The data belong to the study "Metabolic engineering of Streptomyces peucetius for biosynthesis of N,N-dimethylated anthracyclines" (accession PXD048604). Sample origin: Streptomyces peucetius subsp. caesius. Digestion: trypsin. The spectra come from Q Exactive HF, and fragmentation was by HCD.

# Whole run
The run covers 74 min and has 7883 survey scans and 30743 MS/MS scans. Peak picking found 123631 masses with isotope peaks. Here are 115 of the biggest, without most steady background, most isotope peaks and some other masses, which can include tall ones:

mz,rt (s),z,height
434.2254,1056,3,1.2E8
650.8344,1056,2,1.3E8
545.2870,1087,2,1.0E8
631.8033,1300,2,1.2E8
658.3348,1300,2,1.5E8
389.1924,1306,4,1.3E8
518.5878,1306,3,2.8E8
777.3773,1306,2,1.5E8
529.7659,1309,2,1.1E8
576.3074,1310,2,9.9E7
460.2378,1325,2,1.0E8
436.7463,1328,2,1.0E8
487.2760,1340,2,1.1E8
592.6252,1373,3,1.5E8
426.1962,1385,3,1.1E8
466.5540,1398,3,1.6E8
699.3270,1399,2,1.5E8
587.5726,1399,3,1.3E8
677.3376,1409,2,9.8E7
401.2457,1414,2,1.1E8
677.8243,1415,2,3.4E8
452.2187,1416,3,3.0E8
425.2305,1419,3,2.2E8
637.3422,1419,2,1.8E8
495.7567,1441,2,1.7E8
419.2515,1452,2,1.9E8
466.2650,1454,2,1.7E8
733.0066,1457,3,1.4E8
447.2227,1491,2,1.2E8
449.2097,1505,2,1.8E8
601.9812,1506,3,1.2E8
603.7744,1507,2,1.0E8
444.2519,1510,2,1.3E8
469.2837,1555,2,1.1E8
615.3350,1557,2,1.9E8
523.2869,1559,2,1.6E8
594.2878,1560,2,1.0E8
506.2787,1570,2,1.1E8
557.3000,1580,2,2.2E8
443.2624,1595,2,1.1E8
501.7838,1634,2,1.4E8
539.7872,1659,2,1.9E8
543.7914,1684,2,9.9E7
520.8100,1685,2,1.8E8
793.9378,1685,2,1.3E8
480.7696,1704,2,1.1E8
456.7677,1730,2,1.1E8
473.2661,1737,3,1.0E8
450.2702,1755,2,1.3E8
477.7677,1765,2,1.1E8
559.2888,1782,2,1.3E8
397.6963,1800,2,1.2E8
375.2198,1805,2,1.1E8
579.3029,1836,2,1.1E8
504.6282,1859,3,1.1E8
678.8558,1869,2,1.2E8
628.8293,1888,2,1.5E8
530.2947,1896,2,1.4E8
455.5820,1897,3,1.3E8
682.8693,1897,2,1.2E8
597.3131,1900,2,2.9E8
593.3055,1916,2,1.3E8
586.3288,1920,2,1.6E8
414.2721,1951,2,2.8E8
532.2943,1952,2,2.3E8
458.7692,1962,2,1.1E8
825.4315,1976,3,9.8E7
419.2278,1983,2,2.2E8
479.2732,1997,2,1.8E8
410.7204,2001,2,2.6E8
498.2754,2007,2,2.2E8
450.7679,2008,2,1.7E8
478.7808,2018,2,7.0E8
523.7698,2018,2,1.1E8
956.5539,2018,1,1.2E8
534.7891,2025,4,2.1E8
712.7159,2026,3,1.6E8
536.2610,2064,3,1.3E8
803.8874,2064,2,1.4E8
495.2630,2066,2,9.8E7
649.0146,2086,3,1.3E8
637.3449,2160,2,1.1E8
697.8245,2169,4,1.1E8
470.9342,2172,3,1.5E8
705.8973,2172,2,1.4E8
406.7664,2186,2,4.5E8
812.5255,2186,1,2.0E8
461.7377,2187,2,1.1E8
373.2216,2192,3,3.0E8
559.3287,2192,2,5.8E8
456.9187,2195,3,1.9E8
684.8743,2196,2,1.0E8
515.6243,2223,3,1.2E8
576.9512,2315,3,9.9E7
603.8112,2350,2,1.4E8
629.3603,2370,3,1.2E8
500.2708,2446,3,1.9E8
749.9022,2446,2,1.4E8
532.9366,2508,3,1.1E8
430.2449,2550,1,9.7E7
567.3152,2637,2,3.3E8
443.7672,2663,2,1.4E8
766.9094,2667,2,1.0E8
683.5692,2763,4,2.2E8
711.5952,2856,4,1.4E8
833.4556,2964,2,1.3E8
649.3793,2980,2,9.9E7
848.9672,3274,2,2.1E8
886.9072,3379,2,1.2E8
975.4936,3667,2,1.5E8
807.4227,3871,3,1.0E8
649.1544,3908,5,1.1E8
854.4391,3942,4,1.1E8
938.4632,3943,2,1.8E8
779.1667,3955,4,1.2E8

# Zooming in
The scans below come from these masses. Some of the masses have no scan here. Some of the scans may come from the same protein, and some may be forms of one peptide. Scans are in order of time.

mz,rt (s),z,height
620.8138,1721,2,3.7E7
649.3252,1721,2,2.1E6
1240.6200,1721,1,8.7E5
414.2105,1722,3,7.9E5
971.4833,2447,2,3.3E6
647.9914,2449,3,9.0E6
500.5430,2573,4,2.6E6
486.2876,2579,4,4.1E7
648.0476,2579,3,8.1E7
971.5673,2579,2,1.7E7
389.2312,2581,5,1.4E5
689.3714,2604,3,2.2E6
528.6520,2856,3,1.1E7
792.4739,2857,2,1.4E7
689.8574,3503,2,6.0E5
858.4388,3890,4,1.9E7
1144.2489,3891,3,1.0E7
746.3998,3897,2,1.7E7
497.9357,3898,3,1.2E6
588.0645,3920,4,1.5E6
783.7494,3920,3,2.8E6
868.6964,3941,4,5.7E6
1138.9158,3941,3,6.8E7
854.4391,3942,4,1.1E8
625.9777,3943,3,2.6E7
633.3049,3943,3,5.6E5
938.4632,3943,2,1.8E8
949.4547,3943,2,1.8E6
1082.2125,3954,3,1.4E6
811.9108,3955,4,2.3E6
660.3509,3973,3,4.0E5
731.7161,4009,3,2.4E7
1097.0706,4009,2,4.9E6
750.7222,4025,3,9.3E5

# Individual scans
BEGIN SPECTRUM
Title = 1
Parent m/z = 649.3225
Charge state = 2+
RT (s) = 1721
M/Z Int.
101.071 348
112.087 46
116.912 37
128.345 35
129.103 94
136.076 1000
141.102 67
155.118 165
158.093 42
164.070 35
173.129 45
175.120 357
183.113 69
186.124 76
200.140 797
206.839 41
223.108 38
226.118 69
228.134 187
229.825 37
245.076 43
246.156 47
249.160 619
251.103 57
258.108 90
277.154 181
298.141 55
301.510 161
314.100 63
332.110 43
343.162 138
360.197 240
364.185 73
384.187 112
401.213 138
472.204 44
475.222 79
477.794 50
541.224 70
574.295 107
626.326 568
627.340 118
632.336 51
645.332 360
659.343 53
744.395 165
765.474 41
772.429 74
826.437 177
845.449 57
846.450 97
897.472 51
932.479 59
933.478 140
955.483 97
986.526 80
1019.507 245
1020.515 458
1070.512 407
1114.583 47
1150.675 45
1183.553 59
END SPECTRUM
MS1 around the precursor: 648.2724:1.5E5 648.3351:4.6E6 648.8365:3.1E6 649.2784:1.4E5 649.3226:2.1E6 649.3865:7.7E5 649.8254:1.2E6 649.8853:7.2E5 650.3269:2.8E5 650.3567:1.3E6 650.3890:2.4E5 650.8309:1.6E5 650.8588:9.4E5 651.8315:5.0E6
Suggested sequence: [+57.0215]-AVDESIPQPER [70%]
Ions assigned:
200.140: a2
626.326: y5
1070.512: y9
175.120: y1
101.071: a1
228.134: b2
826.437: y7
401.213: y3
343.162: b3
384.187: y3-NH3
955.483: y8
541.224: b5-H2O
314.100: internal DES-H2O
112.087: immonium R-NH3
472.204: b4
332.110: internal DES
158.093: y1-NH3

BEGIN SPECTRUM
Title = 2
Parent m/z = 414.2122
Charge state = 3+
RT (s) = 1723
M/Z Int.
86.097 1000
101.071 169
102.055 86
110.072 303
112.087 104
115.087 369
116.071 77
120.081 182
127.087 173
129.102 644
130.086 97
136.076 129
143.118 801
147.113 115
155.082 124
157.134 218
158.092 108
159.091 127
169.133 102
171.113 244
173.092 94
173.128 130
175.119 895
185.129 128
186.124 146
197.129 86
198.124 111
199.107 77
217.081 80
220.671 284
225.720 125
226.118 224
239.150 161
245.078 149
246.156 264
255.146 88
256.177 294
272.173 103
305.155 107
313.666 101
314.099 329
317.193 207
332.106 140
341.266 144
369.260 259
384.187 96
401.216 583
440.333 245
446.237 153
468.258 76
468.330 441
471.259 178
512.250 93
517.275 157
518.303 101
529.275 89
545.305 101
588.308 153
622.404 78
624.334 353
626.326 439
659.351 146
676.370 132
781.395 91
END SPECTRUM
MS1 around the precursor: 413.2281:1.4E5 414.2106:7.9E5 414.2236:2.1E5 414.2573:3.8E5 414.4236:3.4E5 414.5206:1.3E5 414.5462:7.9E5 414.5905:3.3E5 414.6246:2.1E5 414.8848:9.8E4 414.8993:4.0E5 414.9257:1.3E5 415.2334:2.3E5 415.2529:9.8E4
Suggested sequence: AVDESIPQPER [99%]
Ions assigned:
86.097: immonium L/I
175.119: y1
143.118: a2
401.216: y3
626.326: y5
171.113: b2
101.071: immonium Q
158.092: y1-NH3
305.155: y5-NH3²⁺
112.087: immonium R-NH3
313.666: y5²⁺
384.187: y3-NH3
512.250: y4-NH3
529.275: y4
102.055: immonium E
Apparently also in the isolation window: KQDVIAAAEAAR (3+), giving y2 246.156, y3 317.193, y4 446.237, b4 471.259, y5 517.275, y6 588.308, y7 659.351

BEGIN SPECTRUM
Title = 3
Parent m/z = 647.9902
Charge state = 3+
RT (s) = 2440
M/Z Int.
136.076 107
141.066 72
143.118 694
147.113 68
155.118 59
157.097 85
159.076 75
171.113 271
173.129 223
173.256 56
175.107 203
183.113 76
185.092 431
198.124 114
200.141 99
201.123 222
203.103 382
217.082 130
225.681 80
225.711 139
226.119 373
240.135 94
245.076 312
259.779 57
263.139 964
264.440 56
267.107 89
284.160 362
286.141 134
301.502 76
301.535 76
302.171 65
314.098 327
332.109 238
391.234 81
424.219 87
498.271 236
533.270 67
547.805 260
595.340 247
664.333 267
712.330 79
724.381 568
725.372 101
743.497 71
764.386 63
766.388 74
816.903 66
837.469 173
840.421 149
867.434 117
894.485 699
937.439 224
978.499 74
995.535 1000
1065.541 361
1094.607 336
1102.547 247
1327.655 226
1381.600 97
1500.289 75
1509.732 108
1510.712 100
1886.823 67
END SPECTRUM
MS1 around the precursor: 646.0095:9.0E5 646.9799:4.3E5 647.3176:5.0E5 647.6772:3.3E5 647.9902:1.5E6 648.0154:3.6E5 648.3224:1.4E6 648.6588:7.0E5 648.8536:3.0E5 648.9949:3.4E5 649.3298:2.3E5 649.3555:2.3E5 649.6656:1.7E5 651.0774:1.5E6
Relative to scan 2, the neutral mass is about 701.33 Da heavier. The peaks in common include scan 2's b2. Shifted by that mass, divided by the ion's charge: scan 2's y3 to 1102.547 (y9 here), y5 to 1327.655 (y11 here), y5²⁺ to 664.333 (y11²⁺ here).
Suggested sequence: AVDESIPQPERDVDKPF [85%]
Ions assigned:
263.139: y2
143.118: a2
314.098: internal DES-H2O
171.113: b2
664.333: y11²⁺
1102.547: y9
332.109: internal DES
1327.655: y11
840.421: b8
286.141: b3
391.234: y3
712.330: internal PERDVD
764.386: y13²⁺

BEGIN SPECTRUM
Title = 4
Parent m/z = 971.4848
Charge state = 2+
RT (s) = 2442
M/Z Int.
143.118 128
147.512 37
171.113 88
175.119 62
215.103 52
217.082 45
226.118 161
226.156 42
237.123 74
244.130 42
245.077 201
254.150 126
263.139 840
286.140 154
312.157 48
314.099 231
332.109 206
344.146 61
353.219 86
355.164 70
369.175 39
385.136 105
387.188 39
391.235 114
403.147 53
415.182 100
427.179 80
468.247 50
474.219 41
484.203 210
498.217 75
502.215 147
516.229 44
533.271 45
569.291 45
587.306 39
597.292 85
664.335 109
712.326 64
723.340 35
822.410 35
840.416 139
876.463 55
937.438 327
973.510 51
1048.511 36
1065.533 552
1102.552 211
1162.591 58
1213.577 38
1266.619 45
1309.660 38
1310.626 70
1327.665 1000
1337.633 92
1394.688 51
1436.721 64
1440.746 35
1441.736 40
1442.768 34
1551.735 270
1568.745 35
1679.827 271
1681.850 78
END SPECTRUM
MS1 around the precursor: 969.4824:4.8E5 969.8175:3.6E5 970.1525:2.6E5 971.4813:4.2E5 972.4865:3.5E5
Same neutral mass as scan 3, in a different charge state and at about the same time. Shared peaks include scan 3's b2, b3, b8, y2, y3, y9, y11 and y11²⁺.
Suggested sequence: AVDESIPQPERDVDKPF [99%]
Ions assigned:
1327.665: y11
263.139: y2
1679.827: b15
1551.735: b14
314.099: internal DES-H2O
1102.552: y9
484.203: b5-H2O
332.109: internal DES
245.077: internal DE
226.118: internal PQ
286.140: b3
502.215: b5
840.416: b8
143.118: a2
391.235: y3
664.335: y11²⁺
415.182: b4
1337.633: b12
171.113: b2
597.292: b6-H2O
1310.626: y11-NH3
355.164: internal QPE
712.326: internal PERDVD
344.146: internal VDE
876.463: y7
215.103: internal VD
217.082: internal ES
244.130: internal DK
226.156: internal KP
474.219: a5
387.188: a4
1309.660: y11-H2O
1213.577: y10-NH3
723.340: internal PQPERD
1440.746: y12

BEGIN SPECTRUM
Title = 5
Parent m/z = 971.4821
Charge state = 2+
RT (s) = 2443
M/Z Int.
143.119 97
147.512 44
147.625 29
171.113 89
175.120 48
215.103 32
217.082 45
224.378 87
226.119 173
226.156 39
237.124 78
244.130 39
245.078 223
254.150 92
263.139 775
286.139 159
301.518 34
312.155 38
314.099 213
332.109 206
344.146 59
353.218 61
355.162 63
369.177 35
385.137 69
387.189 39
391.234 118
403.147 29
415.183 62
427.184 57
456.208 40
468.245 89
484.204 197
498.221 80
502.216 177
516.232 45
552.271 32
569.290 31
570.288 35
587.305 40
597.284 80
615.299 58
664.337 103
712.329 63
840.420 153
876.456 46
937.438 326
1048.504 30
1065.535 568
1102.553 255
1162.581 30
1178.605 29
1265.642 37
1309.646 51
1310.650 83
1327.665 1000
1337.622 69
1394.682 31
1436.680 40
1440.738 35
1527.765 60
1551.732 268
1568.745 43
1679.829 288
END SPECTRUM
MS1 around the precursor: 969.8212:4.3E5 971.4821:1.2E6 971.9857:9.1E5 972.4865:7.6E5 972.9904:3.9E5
The same neutral mass as scan 3, at another charge and at about the same time. Recurring here: that scan's b2, b3, b8, y2, y3, y9, y11 and y11²⁺.
Suggested sequence: AVDESIPQPERDVDKPF [99%]
Ions assigned:
1327.665: y11
263.139: y2
1679.829: b15
1551.732: b14
1102.553: y9
245.078: internal DE
314.099: internal DES-H2O
332.109: internal DES
484.204: b5-H2O
502.216: b5
226.119: internal PQ
286.139: b3
840.420: b8
391.234: y3
664.337: y11²⁺
143.119: a2
171.113: b2
1310.650: y11-NH3
597.284: b6-H2O
1337.622: b12
712.329: internal PERDVD
355.162: internal QPE
415.183: b4
1527.765: y13
344.146: internal VDE
615.299: b6
1309.646: y11-H2O
876.456: y7
217.082: internal ES
587.305: a6
387.189: a4
226.156: internal KP
244.130: internal DK
1440.738: y12
215.103: internal VD
1048.504: b10-H2O

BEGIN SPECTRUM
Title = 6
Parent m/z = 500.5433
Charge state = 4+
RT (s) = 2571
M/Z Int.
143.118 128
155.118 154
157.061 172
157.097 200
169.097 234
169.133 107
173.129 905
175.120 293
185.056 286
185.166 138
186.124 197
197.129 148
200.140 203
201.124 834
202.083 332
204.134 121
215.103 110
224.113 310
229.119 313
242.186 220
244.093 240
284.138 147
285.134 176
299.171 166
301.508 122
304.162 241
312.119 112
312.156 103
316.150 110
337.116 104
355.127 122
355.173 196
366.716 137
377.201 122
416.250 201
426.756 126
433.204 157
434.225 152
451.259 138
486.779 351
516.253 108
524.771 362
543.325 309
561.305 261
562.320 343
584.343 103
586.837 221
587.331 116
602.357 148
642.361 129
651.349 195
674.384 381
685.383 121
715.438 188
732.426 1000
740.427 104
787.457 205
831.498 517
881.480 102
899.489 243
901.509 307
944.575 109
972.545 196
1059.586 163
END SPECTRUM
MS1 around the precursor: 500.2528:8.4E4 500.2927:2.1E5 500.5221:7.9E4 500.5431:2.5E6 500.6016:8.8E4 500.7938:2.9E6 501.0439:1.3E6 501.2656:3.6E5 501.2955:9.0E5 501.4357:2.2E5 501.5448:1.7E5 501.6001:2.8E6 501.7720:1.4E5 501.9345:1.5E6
Suggested sequence: GVLKVNETVDIVGIKTEK[+57.0215] [30%] / GVLKVNETVDIVGIKTE[+57.0215]K [5%] / GVLKVNETVDIVGIK[+57.0215]TEK [5%]
Ions assigned, taking the likeliest candidate:
732.426: y6
831.498: y7
562.320: y4
242.186: a3
416.250: y7²⁺
157.097: b2
186.124: y1-H2O
434.225: y3
366.716: y6²⁺
204.134: y1
316.150: y2-NH3
944.575: y8
740.427: b7

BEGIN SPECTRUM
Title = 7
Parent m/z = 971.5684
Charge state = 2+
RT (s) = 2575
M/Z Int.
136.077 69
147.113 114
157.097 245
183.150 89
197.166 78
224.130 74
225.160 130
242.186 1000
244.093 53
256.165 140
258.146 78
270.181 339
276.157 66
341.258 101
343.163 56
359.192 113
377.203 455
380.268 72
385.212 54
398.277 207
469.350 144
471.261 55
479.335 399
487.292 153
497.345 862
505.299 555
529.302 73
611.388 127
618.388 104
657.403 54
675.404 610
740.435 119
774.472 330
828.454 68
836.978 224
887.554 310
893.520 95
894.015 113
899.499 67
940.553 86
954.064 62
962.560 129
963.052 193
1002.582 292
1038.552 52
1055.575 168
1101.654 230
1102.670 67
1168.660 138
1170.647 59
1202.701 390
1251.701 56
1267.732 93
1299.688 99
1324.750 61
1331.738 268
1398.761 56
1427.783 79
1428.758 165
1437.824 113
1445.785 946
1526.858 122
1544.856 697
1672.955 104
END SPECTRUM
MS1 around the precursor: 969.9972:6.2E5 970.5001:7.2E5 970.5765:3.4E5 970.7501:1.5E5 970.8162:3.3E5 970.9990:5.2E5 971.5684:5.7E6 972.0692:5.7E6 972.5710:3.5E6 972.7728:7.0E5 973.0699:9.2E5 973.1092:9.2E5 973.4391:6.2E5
Suggested sequence: GVLKVNETVDIVGIKTEK [99%]
Ions assigned:
242.186: a3
1445.785: y13
497.345: b5
1544.856: y14
675.404: y6
505.299: y4
377.203: y3
479.335: b5-H2O
1202.701: y11
270.181: b3
774.472: y7
887.554: y8
1002.582: y9
1331.738: y12
157.097: b2
1101.654: y10
836.978: y15²⁺
398.277: b4
963.052: prec-NH3²⁺
1055.575: b10
1428.758: y13-NH3
487.292: y4-H2O
469.350: a5
1168.660: b11
962.560: prec-H2O²⁺
611.388: b6
740.435: b7
147.113: y1
894.015: y16²⁺ iso1
1437.824: b14
359.192: y3-H2O
618.388: y5
1672.955: y15
341.258: internal VLK
893.520: y16²⁺
1267.732: b12
940.553: b9
1427.783: y13-H2O
258.146: y2-H2O
380.268: b4-H2O
276.157: y2
1324.750: b13
343.163: internal VNE
385.212: internal DIVG
244.093: internal NE
1038.552: b10-NH3

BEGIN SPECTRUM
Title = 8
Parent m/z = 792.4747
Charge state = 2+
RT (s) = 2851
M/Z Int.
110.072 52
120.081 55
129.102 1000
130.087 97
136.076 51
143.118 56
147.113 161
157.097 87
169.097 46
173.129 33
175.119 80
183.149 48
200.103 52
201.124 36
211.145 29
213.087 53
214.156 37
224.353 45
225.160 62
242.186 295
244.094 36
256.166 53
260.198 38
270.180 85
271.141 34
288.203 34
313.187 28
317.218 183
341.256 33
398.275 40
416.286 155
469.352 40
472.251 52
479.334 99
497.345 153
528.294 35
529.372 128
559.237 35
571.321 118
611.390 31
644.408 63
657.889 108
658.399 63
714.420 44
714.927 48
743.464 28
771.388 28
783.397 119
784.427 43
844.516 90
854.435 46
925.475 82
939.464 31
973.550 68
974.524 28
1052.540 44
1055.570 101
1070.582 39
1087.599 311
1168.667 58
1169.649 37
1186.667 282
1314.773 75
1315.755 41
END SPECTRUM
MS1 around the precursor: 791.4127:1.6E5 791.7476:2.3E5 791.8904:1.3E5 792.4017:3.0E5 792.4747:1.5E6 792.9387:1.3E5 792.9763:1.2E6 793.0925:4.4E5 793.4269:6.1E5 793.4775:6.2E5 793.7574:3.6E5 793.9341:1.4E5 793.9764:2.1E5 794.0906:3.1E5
Compared with scan 7, this peptide measures about 358.19 Da lighter. Recurring here: scan 7's b2, b3, b4, b5, b6, b10, b11 and y1. Shifted by that mass: that scan's y5 to 260.198 (y2 here), y6 to 317.218 (y3 here), y7 to 416.286 (y4 here), y8 to 529.372 (y5 here), y9 to 644.408 (y6 here).
Suggested sequence: GVLKVNETVDIVGIK [99%]
Ions assigned:
129.102: a2
1087.599: y10
242.186: a3
1186.667: y11
317.218: y3
147.113: y1
416.286: y4
497.345: b5
529.372: y5
657.889: y12²⁺
1055.570: b10
479.334: b5-H2O
130.087: y1-NH3
844.516: y8
157.097: b2
270.180: b3
1314.773: y12
973.550: y9
644.408: y6
1168.667: b11
714.927: y13²⁺ iso1
714.420: y13²⁺
398.275: b4
469.352: a5
1070.582: y10-NH3
260.198: y2
1169.649: y11-NH3
201.124: internal TV
244.094: internal NE
528.294: b10²⁺
173.129: internal TV-CO
341.256: internal VLK
611.390: b6
743.464: y7

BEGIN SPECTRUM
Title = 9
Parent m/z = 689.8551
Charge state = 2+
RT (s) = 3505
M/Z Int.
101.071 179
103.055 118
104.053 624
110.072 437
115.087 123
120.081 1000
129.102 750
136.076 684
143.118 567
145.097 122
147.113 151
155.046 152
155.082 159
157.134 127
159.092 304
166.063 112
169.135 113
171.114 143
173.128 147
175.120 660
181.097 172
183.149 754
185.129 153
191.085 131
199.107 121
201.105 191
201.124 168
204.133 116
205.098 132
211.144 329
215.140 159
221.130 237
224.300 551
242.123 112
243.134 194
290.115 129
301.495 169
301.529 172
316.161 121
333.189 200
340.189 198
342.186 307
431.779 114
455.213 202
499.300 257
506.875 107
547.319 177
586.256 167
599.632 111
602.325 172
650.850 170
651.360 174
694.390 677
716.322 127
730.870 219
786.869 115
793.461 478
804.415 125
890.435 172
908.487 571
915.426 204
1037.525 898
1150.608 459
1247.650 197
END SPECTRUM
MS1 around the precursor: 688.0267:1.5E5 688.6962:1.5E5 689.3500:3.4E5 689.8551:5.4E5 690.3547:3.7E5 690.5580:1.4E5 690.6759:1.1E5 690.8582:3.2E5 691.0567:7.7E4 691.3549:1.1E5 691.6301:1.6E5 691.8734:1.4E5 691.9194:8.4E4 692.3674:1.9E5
Suggested sequence: MPIEDVFTITGR [99%]
Ions assigned:
120.081: immonium F
1037.525: y9
694.390: y6
175.120: y1
104.053: immonium M
908.487: y8
793.461: y7
1150.608: y10
342.186: b3
915.426: b8-H2O
455.213: internal PIED
333.189: y3
340.189: internal PIE
1247.650: y11
201.105: a2
547.319: y5
586.256: b5
316.161: y3-NH3

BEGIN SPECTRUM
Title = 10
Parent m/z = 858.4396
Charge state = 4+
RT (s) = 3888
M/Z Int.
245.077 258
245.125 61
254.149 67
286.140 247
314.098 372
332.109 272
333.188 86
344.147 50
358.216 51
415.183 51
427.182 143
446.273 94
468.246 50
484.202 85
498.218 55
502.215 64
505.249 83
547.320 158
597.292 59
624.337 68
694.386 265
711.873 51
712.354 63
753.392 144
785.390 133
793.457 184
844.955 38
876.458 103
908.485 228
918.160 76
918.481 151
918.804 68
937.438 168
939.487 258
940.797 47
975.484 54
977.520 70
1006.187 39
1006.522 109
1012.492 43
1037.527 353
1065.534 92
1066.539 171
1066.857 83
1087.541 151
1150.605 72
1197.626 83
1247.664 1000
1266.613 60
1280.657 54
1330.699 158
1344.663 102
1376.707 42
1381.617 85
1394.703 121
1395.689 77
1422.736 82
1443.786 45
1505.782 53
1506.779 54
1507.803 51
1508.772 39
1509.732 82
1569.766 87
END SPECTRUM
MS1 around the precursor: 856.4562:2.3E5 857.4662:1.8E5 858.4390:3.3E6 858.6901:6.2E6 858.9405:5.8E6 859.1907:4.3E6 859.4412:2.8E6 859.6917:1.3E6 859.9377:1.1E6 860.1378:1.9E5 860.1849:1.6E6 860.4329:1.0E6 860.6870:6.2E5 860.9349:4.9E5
Against scan 4, the neutral mass is about 1488.77 Da heavier. Shared peaks include that scan's b3, b4 and b5.
Suggested sequence: AVDESIPQPERDVDKPFLM[+15.9949]PIEDVFTITGR [99%]
Ions assigned:
1247.664: y11
314.098: internal DES-H2O
1037.527: y9
332.109: internal DES
694.386: y6
939.487: y24³⁺
245.077: internal DE
286.140: b3
908.485: y8
793.457: y7
547.320: y5
1330.699: y12-CH4SO
1087.541: y28³⁺
1394.703: y12
1006.522: y26³⁺ iso1
876.458: y15²⁺
446.273: y4
333.188: y3
484.202: b5-H2O
505.249: internal PFLM[+15.9949]
1150.605: y10
624.337: y11²⁺
502.215: b5
712.354: b7
597.292: b6-H2O
415.183: b4
344.147: internal VDE
1443.786: y13-CH4SO
1508.772: y26²⁺
1006.187: y26³⁺

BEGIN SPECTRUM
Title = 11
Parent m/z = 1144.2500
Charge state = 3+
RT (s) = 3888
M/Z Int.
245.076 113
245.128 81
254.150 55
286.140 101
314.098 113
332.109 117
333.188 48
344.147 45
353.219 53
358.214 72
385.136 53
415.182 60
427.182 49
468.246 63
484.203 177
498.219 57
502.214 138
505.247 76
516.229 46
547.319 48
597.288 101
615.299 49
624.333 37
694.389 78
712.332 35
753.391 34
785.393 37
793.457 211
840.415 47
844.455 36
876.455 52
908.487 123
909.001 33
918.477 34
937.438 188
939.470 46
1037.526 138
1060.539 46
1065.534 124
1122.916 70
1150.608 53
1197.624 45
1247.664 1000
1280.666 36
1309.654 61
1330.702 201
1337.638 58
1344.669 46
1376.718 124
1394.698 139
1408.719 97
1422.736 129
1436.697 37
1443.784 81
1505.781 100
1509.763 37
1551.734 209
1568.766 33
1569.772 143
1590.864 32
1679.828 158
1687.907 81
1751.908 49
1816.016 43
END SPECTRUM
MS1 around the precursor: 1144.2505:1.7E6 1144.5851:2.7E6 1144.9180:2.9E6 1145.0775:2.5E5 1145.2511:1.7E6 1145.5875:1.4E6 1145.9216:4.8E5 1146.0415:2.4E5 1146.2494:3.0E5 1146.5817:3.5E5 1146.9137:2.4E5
The same neutral mass as scan 10, in a different charge state and at about the same time. Recurring here: that scan's y7, y8, y9, y10, y11, y11²⁺, y12 and y15²⁺.
Suggested sequence: AVDESIPQPERDVDKPFLM[+15.9949]PIEDVFTITGR [99%]
Ions assigned:
1247.664: y11
793.457: y7
1551.734: b14
1330.702: y12-CH4SO
484.203: b5-H2O
1679.828: b15
1394.698: y12
502.214: b5
1037.526: y9
1376.718: y24-CH4SO²⁺
908.487: y8
332.109: internal DES
314.098: internal DES-H2O
245.076: internal DE
597.288: b6-H2O
286.140: b3
1408.719: y24²⁺
1443.784: y13-CH4SO
1687.907: y15-CH4SO
245.128: internal PF
694.389: y6
505.247: internal PFLM[+15.9949]
358.214: internal PFL
1122.916: prec-CH4SO³⁺
415.182: b4
1337.638: b12
1150.608: y10
876.455: y15²⁺
615.299: b6
1751.908: y15
333.188: y3
547.319: y5
840.415: b8
344.147: internal VDE
1436.697: b13
624.333: y11²⁺
844.455: y15-CH4SO²⁺
1590.864: y14-CH4SO

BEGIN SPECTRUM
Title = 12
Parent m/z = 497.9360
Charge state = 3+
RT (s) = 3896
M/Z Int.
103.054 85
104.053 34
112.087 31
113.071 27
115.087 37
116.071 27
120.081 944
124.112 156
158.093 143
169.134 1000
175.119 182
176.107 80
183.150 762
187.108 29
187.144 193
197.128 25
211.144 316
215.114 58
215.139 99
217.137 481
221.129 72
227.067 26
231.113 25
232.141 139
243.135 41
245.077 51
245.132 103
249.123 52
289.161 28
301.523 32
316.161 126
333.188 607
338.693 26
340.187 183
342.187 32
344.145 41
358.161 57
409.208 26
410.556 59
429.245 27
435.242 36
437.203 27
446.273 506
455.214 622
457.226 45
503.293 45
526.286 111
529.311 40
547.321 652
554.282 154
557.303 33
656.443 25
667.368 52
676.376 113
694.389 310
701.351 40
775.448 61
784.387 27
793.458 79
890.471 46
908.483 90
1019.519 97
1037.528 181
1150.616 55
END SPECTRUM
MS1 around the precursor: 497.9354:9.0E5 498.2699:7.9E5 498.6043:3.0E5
Relative to scan 9, this peptide measures about 113.09 Da heavier. Shared peaks include scan 9's y1, y3, y5, y6, y7, y8, y9 and y10.
Suggested sequence: LMPIEDVFTITGR [99%]
Ions assigned:
120.081: immonium F
183.150: internal PI-CO
547.321: y5
455.214: internal PIED
333.188: y3
446.273: y4
217.137: a2
211.144: internal PI
694.389: y6
187.144: internal TI-CO
340.187: internal PIE
175.119: y1
1037.528: y9
554.282: internal PIEDV
158.093: y1-NH3
232.141: y2
316.161: y3-NH3
676.376: y6-H2O
245.132: b2
215.139: internal TI
1019.519: y9-H2O
908.483: y8
793.458: y7
221.129: internal FT-CO
775.448: y7-H2O
215.114: y2-NH3
358.161: internal IED
1150.616: y10
249.123: internal FT
245.077: internal ED
890.471: y8-H2O
457.226: internal IEDV
243.135: internal IE
344.145: internal EDV
701.351: internal PIEDVF
529.311: y5-H2O
104.053: immonium M
342.187: b3
112.087: immonium R-NH3
429.245: y4-NH3
338.693: y6-H2O²⁺
227.067: internal ED-H2O
231.113: internal FT-H2O
197.128: internal TI-H2O

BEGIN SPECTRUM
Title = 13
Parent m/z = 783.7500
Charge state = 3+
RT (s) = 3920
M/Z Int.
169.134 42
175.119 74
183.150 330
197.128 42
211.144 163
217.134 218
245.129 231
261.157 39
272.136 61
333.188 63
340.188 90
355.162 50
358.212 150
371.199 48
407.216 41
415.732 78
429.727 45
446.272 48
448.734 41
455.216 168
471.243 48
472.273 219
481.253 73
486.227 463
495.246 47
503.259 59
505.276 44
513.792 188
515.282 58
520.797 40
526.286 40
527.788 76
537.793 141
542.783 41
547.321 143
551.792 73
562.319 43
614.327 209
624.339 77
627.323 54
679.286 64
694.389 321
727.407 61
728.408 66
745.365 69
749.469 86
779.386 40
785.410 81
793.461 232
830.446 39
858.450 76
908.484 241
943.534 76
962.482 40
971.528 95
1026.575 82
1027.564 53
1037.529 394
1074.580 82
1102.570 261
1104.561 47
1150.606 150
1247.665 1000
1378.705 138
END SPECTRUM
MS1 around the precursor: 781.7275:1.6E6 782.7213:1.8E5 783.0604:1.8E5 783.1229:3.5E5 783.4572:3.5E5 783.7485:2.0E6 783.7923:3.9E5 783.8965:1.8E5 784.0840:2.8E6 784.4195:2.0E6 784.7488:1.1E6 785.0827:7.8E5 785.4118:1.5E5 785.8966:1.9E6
Against scan 12, this peptide measures about 857.44 Da heavier. Shared peaks include scan 12's y3, y4, y5, y6, y7, y8, y9 and y10. Shifted by that mass: scan 12's b2 to 1102.570 (b9 here).
Suggested sequence: RDVDKPFLMPIEDVFTITGR [99%]
Ions assigned:
1247.665: y11
486.227: b4
1037.529: y9
183.150: internal PI-CO
694.389: y6
1102.570: b9
908.484: y8
793.461: y7
245.129: internal PF
217.134: internal PF-CO
614.327: b5
455.216: internal PIED
211.144: internal PI
1150.606: y10
358.212: internal PFL
547.321: y5
1378.705: y12
971.528: b8
340.188: internal PIE
1074.580: a9
624.339: y11²⁺
943.534: a8
858.450: b7
175.119: y1
551.792: b9²⁺
333.188: y3
272.136: b2
446.272: y4
429.727: b7²⁺
542.783: b9-H2O²⁺

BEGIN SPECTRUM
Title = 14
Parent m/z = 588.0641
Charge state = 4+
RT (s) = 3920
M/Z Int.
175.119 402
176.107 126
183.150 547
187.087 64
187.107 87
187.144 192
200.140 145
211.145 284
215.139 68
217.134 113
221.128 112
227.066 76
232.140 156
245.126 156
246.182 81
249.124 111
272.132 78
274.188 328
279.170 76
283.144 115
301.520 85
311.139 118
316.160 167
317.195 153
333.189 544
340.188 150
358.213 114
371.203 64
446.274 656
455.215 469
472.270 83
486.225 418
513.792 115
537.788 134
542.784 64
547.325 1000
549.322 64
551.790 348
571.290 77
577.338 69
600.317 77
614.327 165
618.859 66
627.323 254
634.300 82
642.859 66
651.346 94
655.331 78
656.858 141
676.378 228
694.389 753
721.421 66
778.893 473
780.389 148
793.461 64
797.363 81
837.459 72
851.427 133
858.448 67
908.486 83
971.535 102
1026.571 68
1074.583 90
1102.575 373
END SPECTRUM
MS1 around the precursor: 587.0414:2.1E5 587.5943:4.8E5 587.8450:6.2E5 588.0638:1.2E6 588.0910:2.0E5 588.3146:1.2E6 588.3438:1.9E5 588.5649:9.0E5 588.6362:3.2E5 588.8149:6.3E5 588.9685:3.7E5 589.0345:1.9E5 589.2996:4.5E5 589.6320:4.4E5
Same neutral mass as scan 13, at another charge and at about the same time. Shared peaks include that scan's b9²⁺, y1, y3, y4, y5, y6, y7 and y8.
Suggested sequence: RDVDKPFLMPIEDVFTITGR [99%]
Ions assigned:
547.325: y5
694.389: y6
446.274: y4
183.150: internal PI-CO
333.189: y3
778.893: b13²⁺
455.215: internal PIED
175.119: y1
1102.575: b9
551.790: b9²⁺
211.145: internal PI
676.378: y6-H2O
187.144: internal TI-CO
316.160: y3-NH3
614.327: b5
232.140: y2
340.188: internal PIE
656.858: b11²⁺
358.213: internal PFL
221.128: internal FT-CO
249.124: internal FT
971.535: b8
1074.583: a9
908.486: y8
272.132: b2
600.317: b10²⁺
215.139: internal TI
858.448: b7
371.203: b3
542.784: b9-H2O²⁺
793.461: y7

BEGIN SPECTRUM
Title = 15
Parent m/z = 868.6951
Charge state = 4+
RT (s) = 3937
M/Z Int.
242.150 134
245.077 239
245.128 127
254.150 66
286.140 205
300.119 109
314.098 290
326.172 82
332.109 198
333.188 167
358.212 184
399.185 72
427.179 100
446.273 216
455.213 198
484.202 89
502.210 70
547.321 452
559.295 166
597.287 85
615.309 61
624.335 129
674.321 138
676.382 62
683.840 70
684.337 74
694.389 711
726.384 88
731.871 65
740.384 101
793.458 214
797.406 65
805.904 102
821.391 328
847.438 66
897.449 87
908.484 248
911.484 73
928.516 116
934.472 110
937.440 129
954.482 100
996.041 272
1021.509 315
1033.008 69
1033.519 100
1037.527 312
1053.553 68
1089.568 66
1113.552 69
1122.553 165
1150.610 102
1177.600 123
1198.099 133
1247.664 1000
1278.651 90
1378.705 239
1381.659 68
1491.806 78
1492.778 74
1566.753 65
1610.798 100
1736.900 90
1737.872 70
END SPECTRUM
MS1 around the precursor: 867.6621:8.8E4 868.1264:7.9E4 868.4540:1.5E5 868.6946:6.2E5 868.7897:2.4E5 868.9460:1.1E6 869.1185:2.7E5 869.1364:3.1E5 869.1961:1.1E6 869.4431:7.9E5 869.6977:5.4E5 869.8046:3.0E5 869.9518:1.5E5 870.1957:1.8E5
Suggested sequence: AVDESIPQPERDVDK[+57.0215]PFLMPIEDVFTITGR [20%] / AVDESIPQPE[+57.0215]RDVDKPFLMPIEDVFTITGR [5%]
Ions assigned, taking the likeliest candidate:
1247.664: y11
694.389: y6
547.321: y5
1037.527: y9
314.098: internal DES-H2O
908.484: y8
245.077: internal DE
1378.705: y12
446.273: y4
793.458: y7
286.140: b3
332.109: internal DES
455.213: internal PIED
358.212: internal PFL
333.188: y3
624.335: y11²⁺
245.128: internal PF
1150.610: y10
484.202: b5-H2O
597.287: b6-H2O
502.210: b5
797.406: y27⁴⁺
676.382: y6-H2O

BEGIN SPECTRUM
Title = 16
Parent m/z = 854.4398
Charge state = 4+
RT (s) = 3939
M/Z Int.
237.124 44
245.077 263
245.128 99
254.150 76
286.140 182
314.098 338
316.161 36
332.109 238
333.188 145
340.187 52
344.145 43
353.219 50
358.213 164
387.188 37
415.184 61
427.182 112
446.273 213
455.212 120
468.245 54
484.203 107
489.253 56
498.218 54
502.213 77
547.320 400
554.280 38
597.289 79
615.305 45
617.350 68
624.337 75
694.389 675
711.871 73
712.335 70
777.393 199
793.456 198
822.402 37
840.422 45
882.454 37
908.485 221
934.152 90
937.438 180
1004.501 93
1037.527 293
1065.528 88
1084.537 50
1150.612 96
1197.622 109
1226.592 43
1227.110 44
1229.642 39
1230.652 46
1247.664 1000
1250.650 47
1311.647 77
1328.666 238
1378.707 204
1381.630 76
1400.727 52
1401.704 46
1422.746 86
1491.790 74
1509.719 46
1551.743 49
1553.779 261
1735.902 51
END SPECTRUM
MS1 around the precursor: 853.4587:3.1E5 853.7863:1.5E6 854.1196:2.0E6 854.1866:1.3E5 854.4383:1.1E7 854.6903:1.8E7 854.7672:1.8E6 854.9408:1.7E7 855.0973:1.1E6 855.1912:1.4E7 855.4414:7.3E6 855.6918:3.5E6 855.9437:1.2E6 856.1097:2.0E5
Compared with scan 11, this peptide measures about 16.00 Da lighter. Recurring here: that scan's y5, y6, y7, y8, y9, y10, y11 and y11²⁺. Shifted by that mass, divided by the ion's charge: that scan's y12 to 1378.707, y15 to 1735.902, y24²⁺ to 1400.727.
Suggested sequence: AVDESIPQPERDVDKPFLMPIEDVFTITGR [99%]
Ions assigned:
1247.664: y11
694.389: y6
547.320: y5
314.098: internal DES-H2O
1037.527: y9
245.077: internal DE
332.109: internal DES
908.485: y8
446.273: y4
1378.707: y12
793.456: y7
286.140: b3
358.213: internal PFL
333.188: y3
455.212: internal PIED
484.203: b5-H2O
245.128: internal PF
1150.612: y10
934.152: y24³⁺
597.289: b6-H2O
502.213: b5
1311.647: b23²⁺
624.337: y11²⁺
1491.790: y13
415.184: b4
489.253: internal PFLM
340.187: internal PIE
1400.727: y24²⁺
1735.902: y15
1084.537: b19²⁺
1551.743: b14
615.305: b6
344.145: internal VDE
554.280: internal PIEDV
387.188: a4
822.402: b8-H2O
316.161: y3-NH3

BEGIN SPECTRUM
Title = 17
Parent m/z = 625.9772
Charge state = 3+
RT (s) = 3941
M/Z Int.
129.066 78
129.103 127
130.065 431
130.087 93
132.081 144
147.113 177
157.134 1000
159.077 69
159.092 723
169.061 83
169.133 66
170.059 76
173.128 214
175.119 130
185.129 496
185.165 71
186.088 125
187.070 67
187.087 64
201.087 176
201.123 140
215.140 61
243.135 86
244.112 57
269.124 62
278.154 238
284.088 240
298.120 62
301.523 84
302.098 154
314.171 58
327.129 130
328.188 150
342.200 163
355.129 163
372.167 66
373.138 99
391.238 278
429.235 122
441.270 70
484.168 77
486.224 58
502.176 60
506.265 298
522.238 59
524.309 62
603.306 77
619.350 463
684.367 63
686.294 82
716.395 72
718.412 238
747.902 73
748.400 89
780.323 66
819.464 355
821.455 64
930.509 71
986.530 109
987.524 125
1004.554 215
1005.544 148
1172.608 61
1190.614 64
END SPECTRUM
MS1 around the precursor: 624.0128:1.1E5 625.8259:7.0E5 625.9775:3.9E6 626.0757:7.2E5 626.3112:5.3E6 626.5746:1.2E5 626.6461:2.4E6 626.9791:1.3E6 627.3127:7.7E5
Suggested sequence: ALEGDAEWGQTVLDLMK [99%]
Ions assigned:
157.134: a2
159.092: immonium W
185.129: b2
619.350: y5
819.464: y7
506.265: y4
391.238: y3
284.088: internal EGD-H2O
718.412: y6
278.154: y2
1004.554: y9
173.128: internal TV-CO
147.113: y1
201.087: internal AE
342.200: internal LDL
302.098: internal EGD
328.188: internal VLD
201.123: internal TV
129.103: y1-H2O
186.088: internal GQ
987.524: y9-NH3
429.235: internal TVLD
986.530: y9-H2O
373.138: internal EGDA
130.087: y1-NH3
243.135: internal LE
169.061: internal EG-H2O
686.294: b7
441.270: internal VLDL
159.077: internal EG-CO
187.070: internal EG
372.167: internal WGQ
1190.614: y10
215.140: internal LE-CO
1172.608: y10-H2O
486.224: b5
314.171: b3

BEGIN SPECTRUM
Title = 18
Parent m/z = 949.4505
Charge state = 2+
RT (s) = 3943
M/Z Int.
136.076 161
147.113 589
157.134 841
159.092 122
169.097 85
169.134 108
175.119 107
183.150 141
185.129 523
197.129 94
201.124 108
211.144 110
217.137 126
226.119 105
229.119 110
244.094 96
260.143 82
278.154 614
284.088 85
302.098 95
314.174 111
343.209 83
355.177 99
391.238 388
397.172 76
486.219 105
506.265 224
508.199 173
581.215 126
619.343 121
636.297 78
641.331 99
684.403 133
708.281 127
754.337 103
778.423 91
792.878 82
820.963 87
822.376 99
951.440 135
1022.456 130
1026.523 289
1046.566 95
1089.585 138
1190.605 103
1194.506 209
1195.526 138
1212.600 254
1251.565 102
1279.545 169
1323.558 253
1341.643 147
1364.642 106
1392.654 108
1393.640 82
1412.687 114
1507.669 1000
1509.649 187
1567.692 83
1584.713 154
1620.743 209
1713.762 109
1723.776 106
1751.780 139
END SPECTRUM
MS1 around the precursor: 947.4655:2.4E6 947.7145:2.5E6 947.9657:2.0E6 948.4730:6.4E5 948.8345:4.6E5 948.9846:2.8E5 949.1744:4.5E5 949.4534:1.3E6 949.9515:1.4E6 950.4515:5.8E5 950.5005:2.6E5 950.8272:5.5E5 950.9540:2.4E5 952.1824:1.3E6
Against scan 17, the neutral mass is about 21.98 Da heavier. Recurring here: scan 17's b3, b5, y1, y2, y3, y4, y5 and y10. Moved by the same mass: that scan's b7 to 708.281.
Suggested sequence: ALEGDAEWGQTVLDLMK with a sodium ion in place of a proton (+21.982 Da) (unlocalised) [90%]
Ions assigned:
1507.669: b14
157.134: a2
278.154: y2
147.113: y1
185.129: b2
391.238: y3
506.265: y4
1620.743: b15
1279.545: b12
1584.713: y14
1341.643: y11
1751.780: b16
708.281: b7
159.092: immonium W
619.343: y5
1412.687: y12
314.174: b3
229.119: internal LD
1713.762: y15
201.124: internal TV
1392.654: b13
1364.642: a13
486.219: b5
1190.605: y10
1251.565: a12
244.094: internal GDA
302.098: internal EGD
284.088: internal EGD-H2O
1567.692: y14-NH3
792.878: y14²⁺
260.143: y2-H2O

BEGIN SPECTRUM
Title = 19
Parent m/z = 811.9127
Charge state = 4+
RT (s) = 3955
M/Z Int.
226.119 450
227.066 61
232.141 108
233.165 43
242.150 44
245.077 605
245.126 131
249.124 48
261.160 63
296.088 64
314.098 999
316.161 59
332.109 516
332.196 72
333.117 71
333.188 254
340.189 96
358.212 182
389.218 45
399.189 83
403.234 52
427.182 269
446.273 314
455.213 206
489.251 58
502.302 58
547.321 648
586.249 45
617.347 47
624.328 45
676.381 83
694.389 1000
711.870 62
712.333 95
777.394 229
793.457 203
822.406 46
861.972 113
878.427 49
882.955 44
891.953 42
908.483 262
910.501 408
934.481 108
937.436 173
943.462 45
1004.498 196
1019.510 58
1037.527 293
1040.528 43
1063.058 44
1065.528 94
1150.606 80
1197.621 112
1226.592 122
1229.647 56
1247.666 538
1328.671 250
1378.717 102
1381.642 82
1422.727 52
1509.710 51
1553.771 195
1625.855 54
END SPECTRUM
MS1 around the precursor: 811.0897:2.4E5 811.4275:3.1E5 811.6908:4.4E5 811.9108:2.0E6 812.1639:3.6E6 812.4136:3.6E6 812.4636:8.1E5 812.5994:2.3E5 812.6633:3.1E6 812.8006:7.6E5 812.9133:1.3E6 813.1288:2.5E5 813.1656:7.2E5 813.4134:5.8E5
Against scan 16, the neutral mass is about 170.11 Da lighter. Recurring here: that scan's y5, y6, y7, y8, y9, y10, y11 and y12. Shifted by that mass, divided by the ion's charge: scan 16's b4 to 245.077 (b2 here), b5 to 332.109 (b3 here), b23²⁺ to 1226.592 (b21²⁺ here).
Suggested sequence: DESIPQPERDVDKPFLMPIEDVFTITGR [99%]
Ions assigned:
694.389: y6
314.098: b3-H2O
547.321: y5
245.077: b2
1247.666: y11
332.109: b3
226.119: internal PQ
446.273: y4
1037.527: y9
427.182: b4-H2O
908.483: y8
333.188: y3
455.213: internal PIED
793.457: y7
358.212: internal PFL
245.126: internal PF
1226.592: b21²⁺
232.141: y2
1378.717: y12
340.189: internal PIE
676.381: y6-H2O
1150.606: y10
261.160: internal FL
227.066: b2-H2O
316.161: y3-NH3
489.251: internal PFLM
1019.510: y9-H2O
1229.647: y11-H2O
1509.710: b13
249.124: internal FT
233.165: internal FL-CO

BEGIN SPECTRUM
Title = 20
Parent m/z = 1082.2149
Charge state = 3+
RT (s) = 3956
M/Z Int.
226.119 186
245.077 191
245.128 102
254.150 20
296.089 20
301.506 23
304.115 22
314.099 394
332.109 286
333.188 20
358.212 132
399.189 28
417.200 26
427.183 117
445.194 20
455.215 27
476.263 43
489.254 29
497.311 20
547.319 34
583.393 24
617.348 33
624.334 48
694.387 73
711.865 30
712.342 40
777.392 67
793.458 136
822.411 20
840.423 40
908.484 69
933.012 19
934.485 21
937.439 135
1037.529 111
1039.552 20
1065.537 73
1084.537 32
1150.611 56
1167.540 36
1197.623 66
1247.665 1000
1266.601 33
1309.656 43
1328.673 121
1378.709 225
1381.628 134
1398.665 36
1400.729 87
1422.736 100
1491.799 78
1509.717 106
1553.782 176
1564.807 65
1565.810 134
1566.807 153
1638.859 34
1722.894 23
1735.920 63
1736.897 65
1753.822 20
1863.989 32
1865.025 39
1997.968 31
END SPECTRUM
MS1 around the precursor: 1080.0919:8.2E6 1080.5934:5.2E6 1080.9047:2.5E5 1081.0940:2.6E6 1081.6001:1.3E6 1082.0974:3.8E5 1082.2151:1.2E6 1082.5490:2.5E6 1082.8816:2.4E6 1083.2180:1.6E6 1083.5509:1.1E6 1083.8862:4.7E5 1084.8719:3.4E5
The same neutral mass as scan 19, in a different charge state and at about the same time. Shared peaks include scan 19's y5, y6, y7, y8, y9, y10, y11 and y12.
Suggested sequence: DESIPQPERDVDKPFLMPIEDVFTITGR [99%]
Ions assigned:
1247.665: y11
314.099: b3-H2O
332.109: b3
1378.709: y12
245.077: b2
226.119: internal PQ
793.458: y7
1381.628: b12
358.212: internal PFL
427.183: b4-H2O
1037.529: y9
1509.717: b13
245.128: internal PF
1400.729: y24²⁺
1491.799: y13
694.387: y6
908.484: y8
1735.920: y15
1150.611: y10
624.334: y11²⁺
1167.540: b10
547.319: y5
1638.859: y14
1266.601: b11
1863.989: y16
1997.968: b17
489.254: internal PFLM
455.215: internal PIED
417.200: a4
304.115: a3
1039.552: y18²⁺
1753.822: b15
333.188: y3
445.194: b4

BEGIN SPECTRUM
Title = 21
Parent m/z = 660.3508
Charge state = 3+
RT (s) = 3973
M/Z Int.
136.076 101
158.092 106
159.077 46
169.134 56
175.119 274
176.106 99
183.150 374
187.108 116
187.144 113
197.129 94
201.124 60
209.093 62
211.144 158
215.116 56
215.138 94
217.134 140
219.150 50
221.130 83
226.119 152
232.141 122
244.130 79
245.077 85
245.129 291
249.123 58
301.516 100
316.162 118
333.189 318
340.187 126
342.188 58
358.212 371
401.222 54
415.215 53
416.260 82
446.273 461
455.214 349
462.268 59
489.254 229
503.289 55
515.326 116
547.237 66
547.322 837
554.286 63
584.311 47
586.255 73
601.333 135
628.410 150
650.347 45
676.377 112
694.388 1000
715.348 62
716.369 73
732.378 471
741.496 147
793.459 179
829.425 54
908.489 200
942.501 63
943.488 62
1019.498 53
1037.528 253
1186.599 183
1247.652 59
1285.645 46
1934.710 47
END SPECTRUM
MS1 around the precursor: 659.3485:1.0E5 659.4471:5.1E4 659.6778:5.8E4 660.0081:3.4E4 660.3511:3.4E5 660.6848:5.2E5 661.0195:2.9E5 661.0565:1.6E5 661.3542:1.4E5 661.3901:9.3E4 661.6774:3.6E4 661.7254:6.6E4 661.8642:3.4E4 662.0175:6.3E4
Compared with scan 14, this peptide measures about 370.20 Da lighter. Shared peaks include scan 14's y1, y2, y3, y4, y5, y6, y7 and y8. Moved by the same mass, divided by the ion's charge: that scan's b5 to 244.130 (b2 here), b8 to 601.333 (b5 here), b9 to 732.378 (b6 here), b10²⁺ to 415.215 (b7²⁺ here).
Suggested sequence: DKPFLMPIEDVFTITGR [99%]
Ions assigned:
694.388: y6
547.322: y5
732.378: b6
446.273: y4
183.150: internal PI-CO
358.212: internal PFL
455.214: internal PIED
333.189: y3
245.129: internal PF
175.119: y1
1037.528: y9
489.254: internal PFLM
908.489: y8
1186.599: b10
793.459: y7
211.144: internal PI
226.119: b2-H2O
217.134: internal PF-CO
601.333: b5
340.187: internal PIE
232.141: y2
316.162: y3-NH3
187.144: internal TI-CO
676.377: y6-H2O
158.092: y1-NH3
197.129: internal TI-H2O
215.138: internal TI
245.077: internal ED
221.130: internal FT-CO
244.130: b2
554.286: internal PIEDV
942.501: b8
715.348: b6-NH3
1247.652: y11
342.188: internal LMP
249.123: internal FT
215.116: y2-NH3
829.425: b7
415.215: b7²⁺
584.311: b5-NH3
159.077: internal TG
1285.645: b11

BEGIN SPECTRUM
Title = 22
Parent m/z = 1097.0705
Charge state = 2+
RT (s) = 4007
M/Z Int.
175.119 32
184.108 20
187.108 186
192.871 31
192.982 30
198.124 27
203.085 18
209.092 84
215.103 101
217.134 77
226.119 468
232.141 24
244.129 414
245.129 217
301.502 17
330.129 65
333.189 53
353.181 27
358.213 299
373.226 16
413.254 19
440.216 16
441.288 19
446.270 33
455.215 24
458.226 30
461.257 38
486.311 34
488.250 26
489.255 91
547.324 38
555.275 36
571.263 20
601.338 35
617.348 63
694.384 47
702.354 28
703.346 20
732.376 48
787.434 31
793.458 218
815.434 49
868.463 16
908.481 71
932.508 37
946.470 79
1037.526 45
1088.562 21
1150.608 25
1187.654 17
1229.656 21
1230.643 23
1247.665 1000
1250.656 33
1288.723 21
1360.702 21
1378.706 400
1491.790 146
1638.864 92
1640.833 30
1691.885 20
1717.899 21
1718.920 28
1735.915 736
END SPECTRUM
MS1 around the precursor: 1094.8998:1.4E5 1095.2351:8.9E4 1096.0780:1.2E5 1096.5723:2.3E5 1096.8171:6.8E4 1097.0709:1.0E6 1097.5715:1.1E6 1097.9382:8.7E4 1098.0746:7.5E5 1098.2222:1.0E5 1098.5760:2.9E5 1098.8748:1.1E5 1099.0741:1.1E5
Compared with scan 14, this peptide measures about 156.10 Da lighter. Shared peaks include that scan's y1, y2, y3, y4, y5, y6, y7 and y8. Shifted by that mass: scan 14's b3 to 215.103 (b2 here), b5 to 458.226 (b4 here), b7 to 702.354 (b6 here), b8 to 815.434 (b7 here), b9 to 946.470 (b8 here).
Suggested sequence: DVDKPFLMPIEDVFTITGR [99%]
Ions assigned:
1247.665: y11
1735.915: y15
244.129: internal DK
1378.706: y12
358.213: internal PFL
793.458: y7
245.129: internal PF
187.108: a2
1491.790: y13
215.103: b2
1638.864: y14
489.255: internal PFLM
946.470: b8
217.134: internal PF-CO
908.481: y8
330.129: b3
333.189: y3
815.434: b7
694.384: y6
1037.526: y9
547.324: y5
932.508: y16²⁺
555.275: b5
486.311: internal KPFL
446.270: y4
175.119: y1
787.434: a7
458.226: b4
702.354: b6
488.250: internal DKPF
1150.608: y10
455.215: internal PIED
232.141: y2
1230.643: y11-NH3
1088.562: prec-NH3²⁺
1717.899: y15-H2O
1360.702: y12-H2O
1229.656: y11-H2O
373.226: internal KPF
868.463: y15²⁺
440.216: b4-H2O

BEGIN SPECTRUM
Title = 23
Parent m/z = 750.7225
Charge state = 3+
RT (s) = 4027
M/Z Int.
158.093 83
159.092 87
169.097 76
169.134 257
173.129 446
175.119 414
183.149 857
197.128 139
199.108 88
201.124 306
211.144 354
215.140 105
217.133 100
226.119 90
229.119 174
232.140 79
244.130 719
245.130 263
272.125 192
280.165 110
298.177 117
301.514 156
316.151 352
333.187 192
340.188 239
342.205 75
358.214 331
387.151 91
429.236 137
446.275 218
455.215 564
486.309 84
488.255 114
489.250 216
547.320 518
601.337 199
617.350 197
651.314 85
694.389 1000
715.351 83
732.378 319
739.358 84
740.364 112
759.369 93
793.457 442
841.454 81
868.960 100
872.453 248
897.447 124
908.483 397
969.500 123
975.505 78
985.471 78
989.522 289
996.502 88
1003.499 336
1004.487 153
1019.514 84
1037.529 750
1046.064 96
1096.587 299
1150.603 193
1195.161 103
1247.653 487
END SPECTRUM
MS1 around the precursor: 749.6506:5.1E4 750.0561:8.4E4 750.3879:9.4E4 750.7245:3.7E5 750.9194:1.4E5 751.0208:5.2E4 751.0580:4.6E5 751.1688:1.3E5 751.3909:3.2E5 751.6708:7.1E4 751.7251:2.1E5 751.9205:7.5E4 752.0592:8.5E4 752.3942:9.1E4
Relative to scan 22, the neutral mass is about 57.02 Da heavier. Recurring here: scan 22's y4, y5, y6, y7, y8, y9, y10 and y11. Moved by the same mass: that scan's b2 to 272.125, b3 to 387.151, b6 to 759.369, b7 to 872.453, b8 to 1003.499.
Suggested sequence: [+57.0215]-DVDKPFLMPIEDVFTITGR [65%] / D[+57.0215]VDKPFLMPIEDVFTITGR [5%]
Ions assigned, taking the likeliest candidate:
694.389: y6
183.149: internal PI-CO
1037.529: y9
244.130: a2
455.215: internal PIED
547.320: y5
1247.653: y11
793.457: y7
175.119: y1
908.483: y8
211.144: internal PI
1003.499: b8
358.214: internal PFL
245.130: internal PF
872.453: b7
340.188: internal PIE
446.275: y4
489.250: internal PFLM
1150.603: y10
333.187: y3
272.125: b2
197.128: internal TI-H2O
215.140: internal TI
217.133: internal PF-CO
759.369: b6
387.151: b3
486.309: internal KPFL
1019.514: y9-H2O
158.093: y1-NH3
232.140: y2

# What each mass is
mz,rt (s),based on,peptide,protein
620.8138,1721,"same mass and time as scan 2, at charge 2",AVDESIPQPER,tuf
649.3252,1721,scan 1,[+57.0215]-AVDESIPQPER (uncertain),"tuf, if the peptide is right"
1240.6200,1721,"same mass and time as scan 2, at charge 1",AVDESIPQPER,tuf
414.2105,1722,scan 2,AVDESIPQPER,tuf
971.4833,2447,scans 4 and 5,AVDESIPQPERDVDKPF,tuf
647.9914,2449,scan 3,AVDESIPQPERDVDKPF,tuf
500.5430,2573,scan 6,GVLKVNETVDIVGIKTEK[+57.0215] (only a guess),"tuf, if the peptide is right"
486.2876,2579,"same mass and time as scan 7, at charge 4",GVLKVNETVDIVGIKTEK,tuf
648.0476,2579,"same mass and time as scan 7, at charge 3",GVLKVNETVDIVGIKTEK,tuf
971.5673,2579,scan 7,GVLKVNETVDIVGIKTEK,tuf
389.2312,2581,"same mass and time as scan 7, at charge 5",GVLKVNETVDIVGIKTEK,tuf
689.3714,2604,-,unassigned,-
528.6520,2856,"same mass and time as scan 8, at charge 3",GVLKVNETVDIVGIK,tuf
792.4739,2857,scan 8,GVLKVNETVDIVGIK,tuf
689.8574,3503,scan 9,MPIEDVFTITGR,tuf
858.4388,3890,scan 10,AVDESIPQPERDVDKPFLM[+15.9949]PIEDVFTITGR,tuf
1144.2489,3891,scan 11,AVDESIPQPERDVDKPFLM[+15.9949]PIEDVFTITGR,tuf
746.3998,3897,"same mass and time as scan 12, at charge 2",LMPIEDVFTITGR,tuf
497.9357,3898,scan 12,LMPIEDVFTITGR,tuf
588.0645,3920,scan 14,RDVDKPFLMPIEDVFTITGR,tuf
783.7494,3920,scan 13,RDVDKPFLMPIEDVFTITGR,tuf
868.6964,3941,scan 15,AVDESIPQPERDVDK[+57.0215]PFLMPIEDVFTITGR (only a guess),"tuf, if the peptide is right"
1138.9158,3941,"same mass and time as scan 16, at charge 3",AVDESIPQPERDVDKPFLMPIEDVFTITGR,tuf
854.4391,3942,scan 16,AVDESIPQPERDVDKPFLMPIEDVFTITGR,tuf
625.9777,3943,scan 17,ALEGDAEWGQTVLDLMK,tuf
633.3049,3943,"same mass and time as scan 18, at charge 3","ALEGDAEWGQTVLDLMK plus a sodium ion in place of a proton (+21.982 Da), site not determined",tuf
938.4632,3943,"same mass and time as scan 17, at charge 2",ALEGDAEWGQTVLDLMK,tuf
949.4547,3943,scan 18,"ALEGDAEWGQTVLDLMK plus a sodium ion in place of a proton (+21.982 Da), site not determined",tuf
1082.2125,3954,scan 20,DESIPQPERDVDKPFLMPIEDVFTITGR,tuf
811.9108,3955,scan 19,DESIPQPERDVDKPFLMPIEDVFTITGR,tuf
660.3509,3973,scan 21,DKPFLMPIEDVFTITGR,tuf
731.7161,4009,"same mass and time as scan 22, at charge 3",DVDKPFLMPIEDVFTITGR,tuf
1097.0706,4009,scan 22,DVDKPFLMPIEDVFTITGR,tuf
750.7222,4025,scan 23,[+57.0215]-DVDKPFLMPIEDVFTITGR (uncertain),"tuf, if the peptide is right"

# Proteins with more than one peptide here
- Scans 2, 3, 4, 5, 7, 8, 9, 10, 11, 12, 13, 14, 16, 17, 18, 19, 20, 21 and 22: 12 peptides of Elongation factor Tu (tuf, A0ABY6ICY7). These scans cover residues 180-226 and 237-254 of its 397 residues. Scans 1, 6, 15 and 23 may belong here too.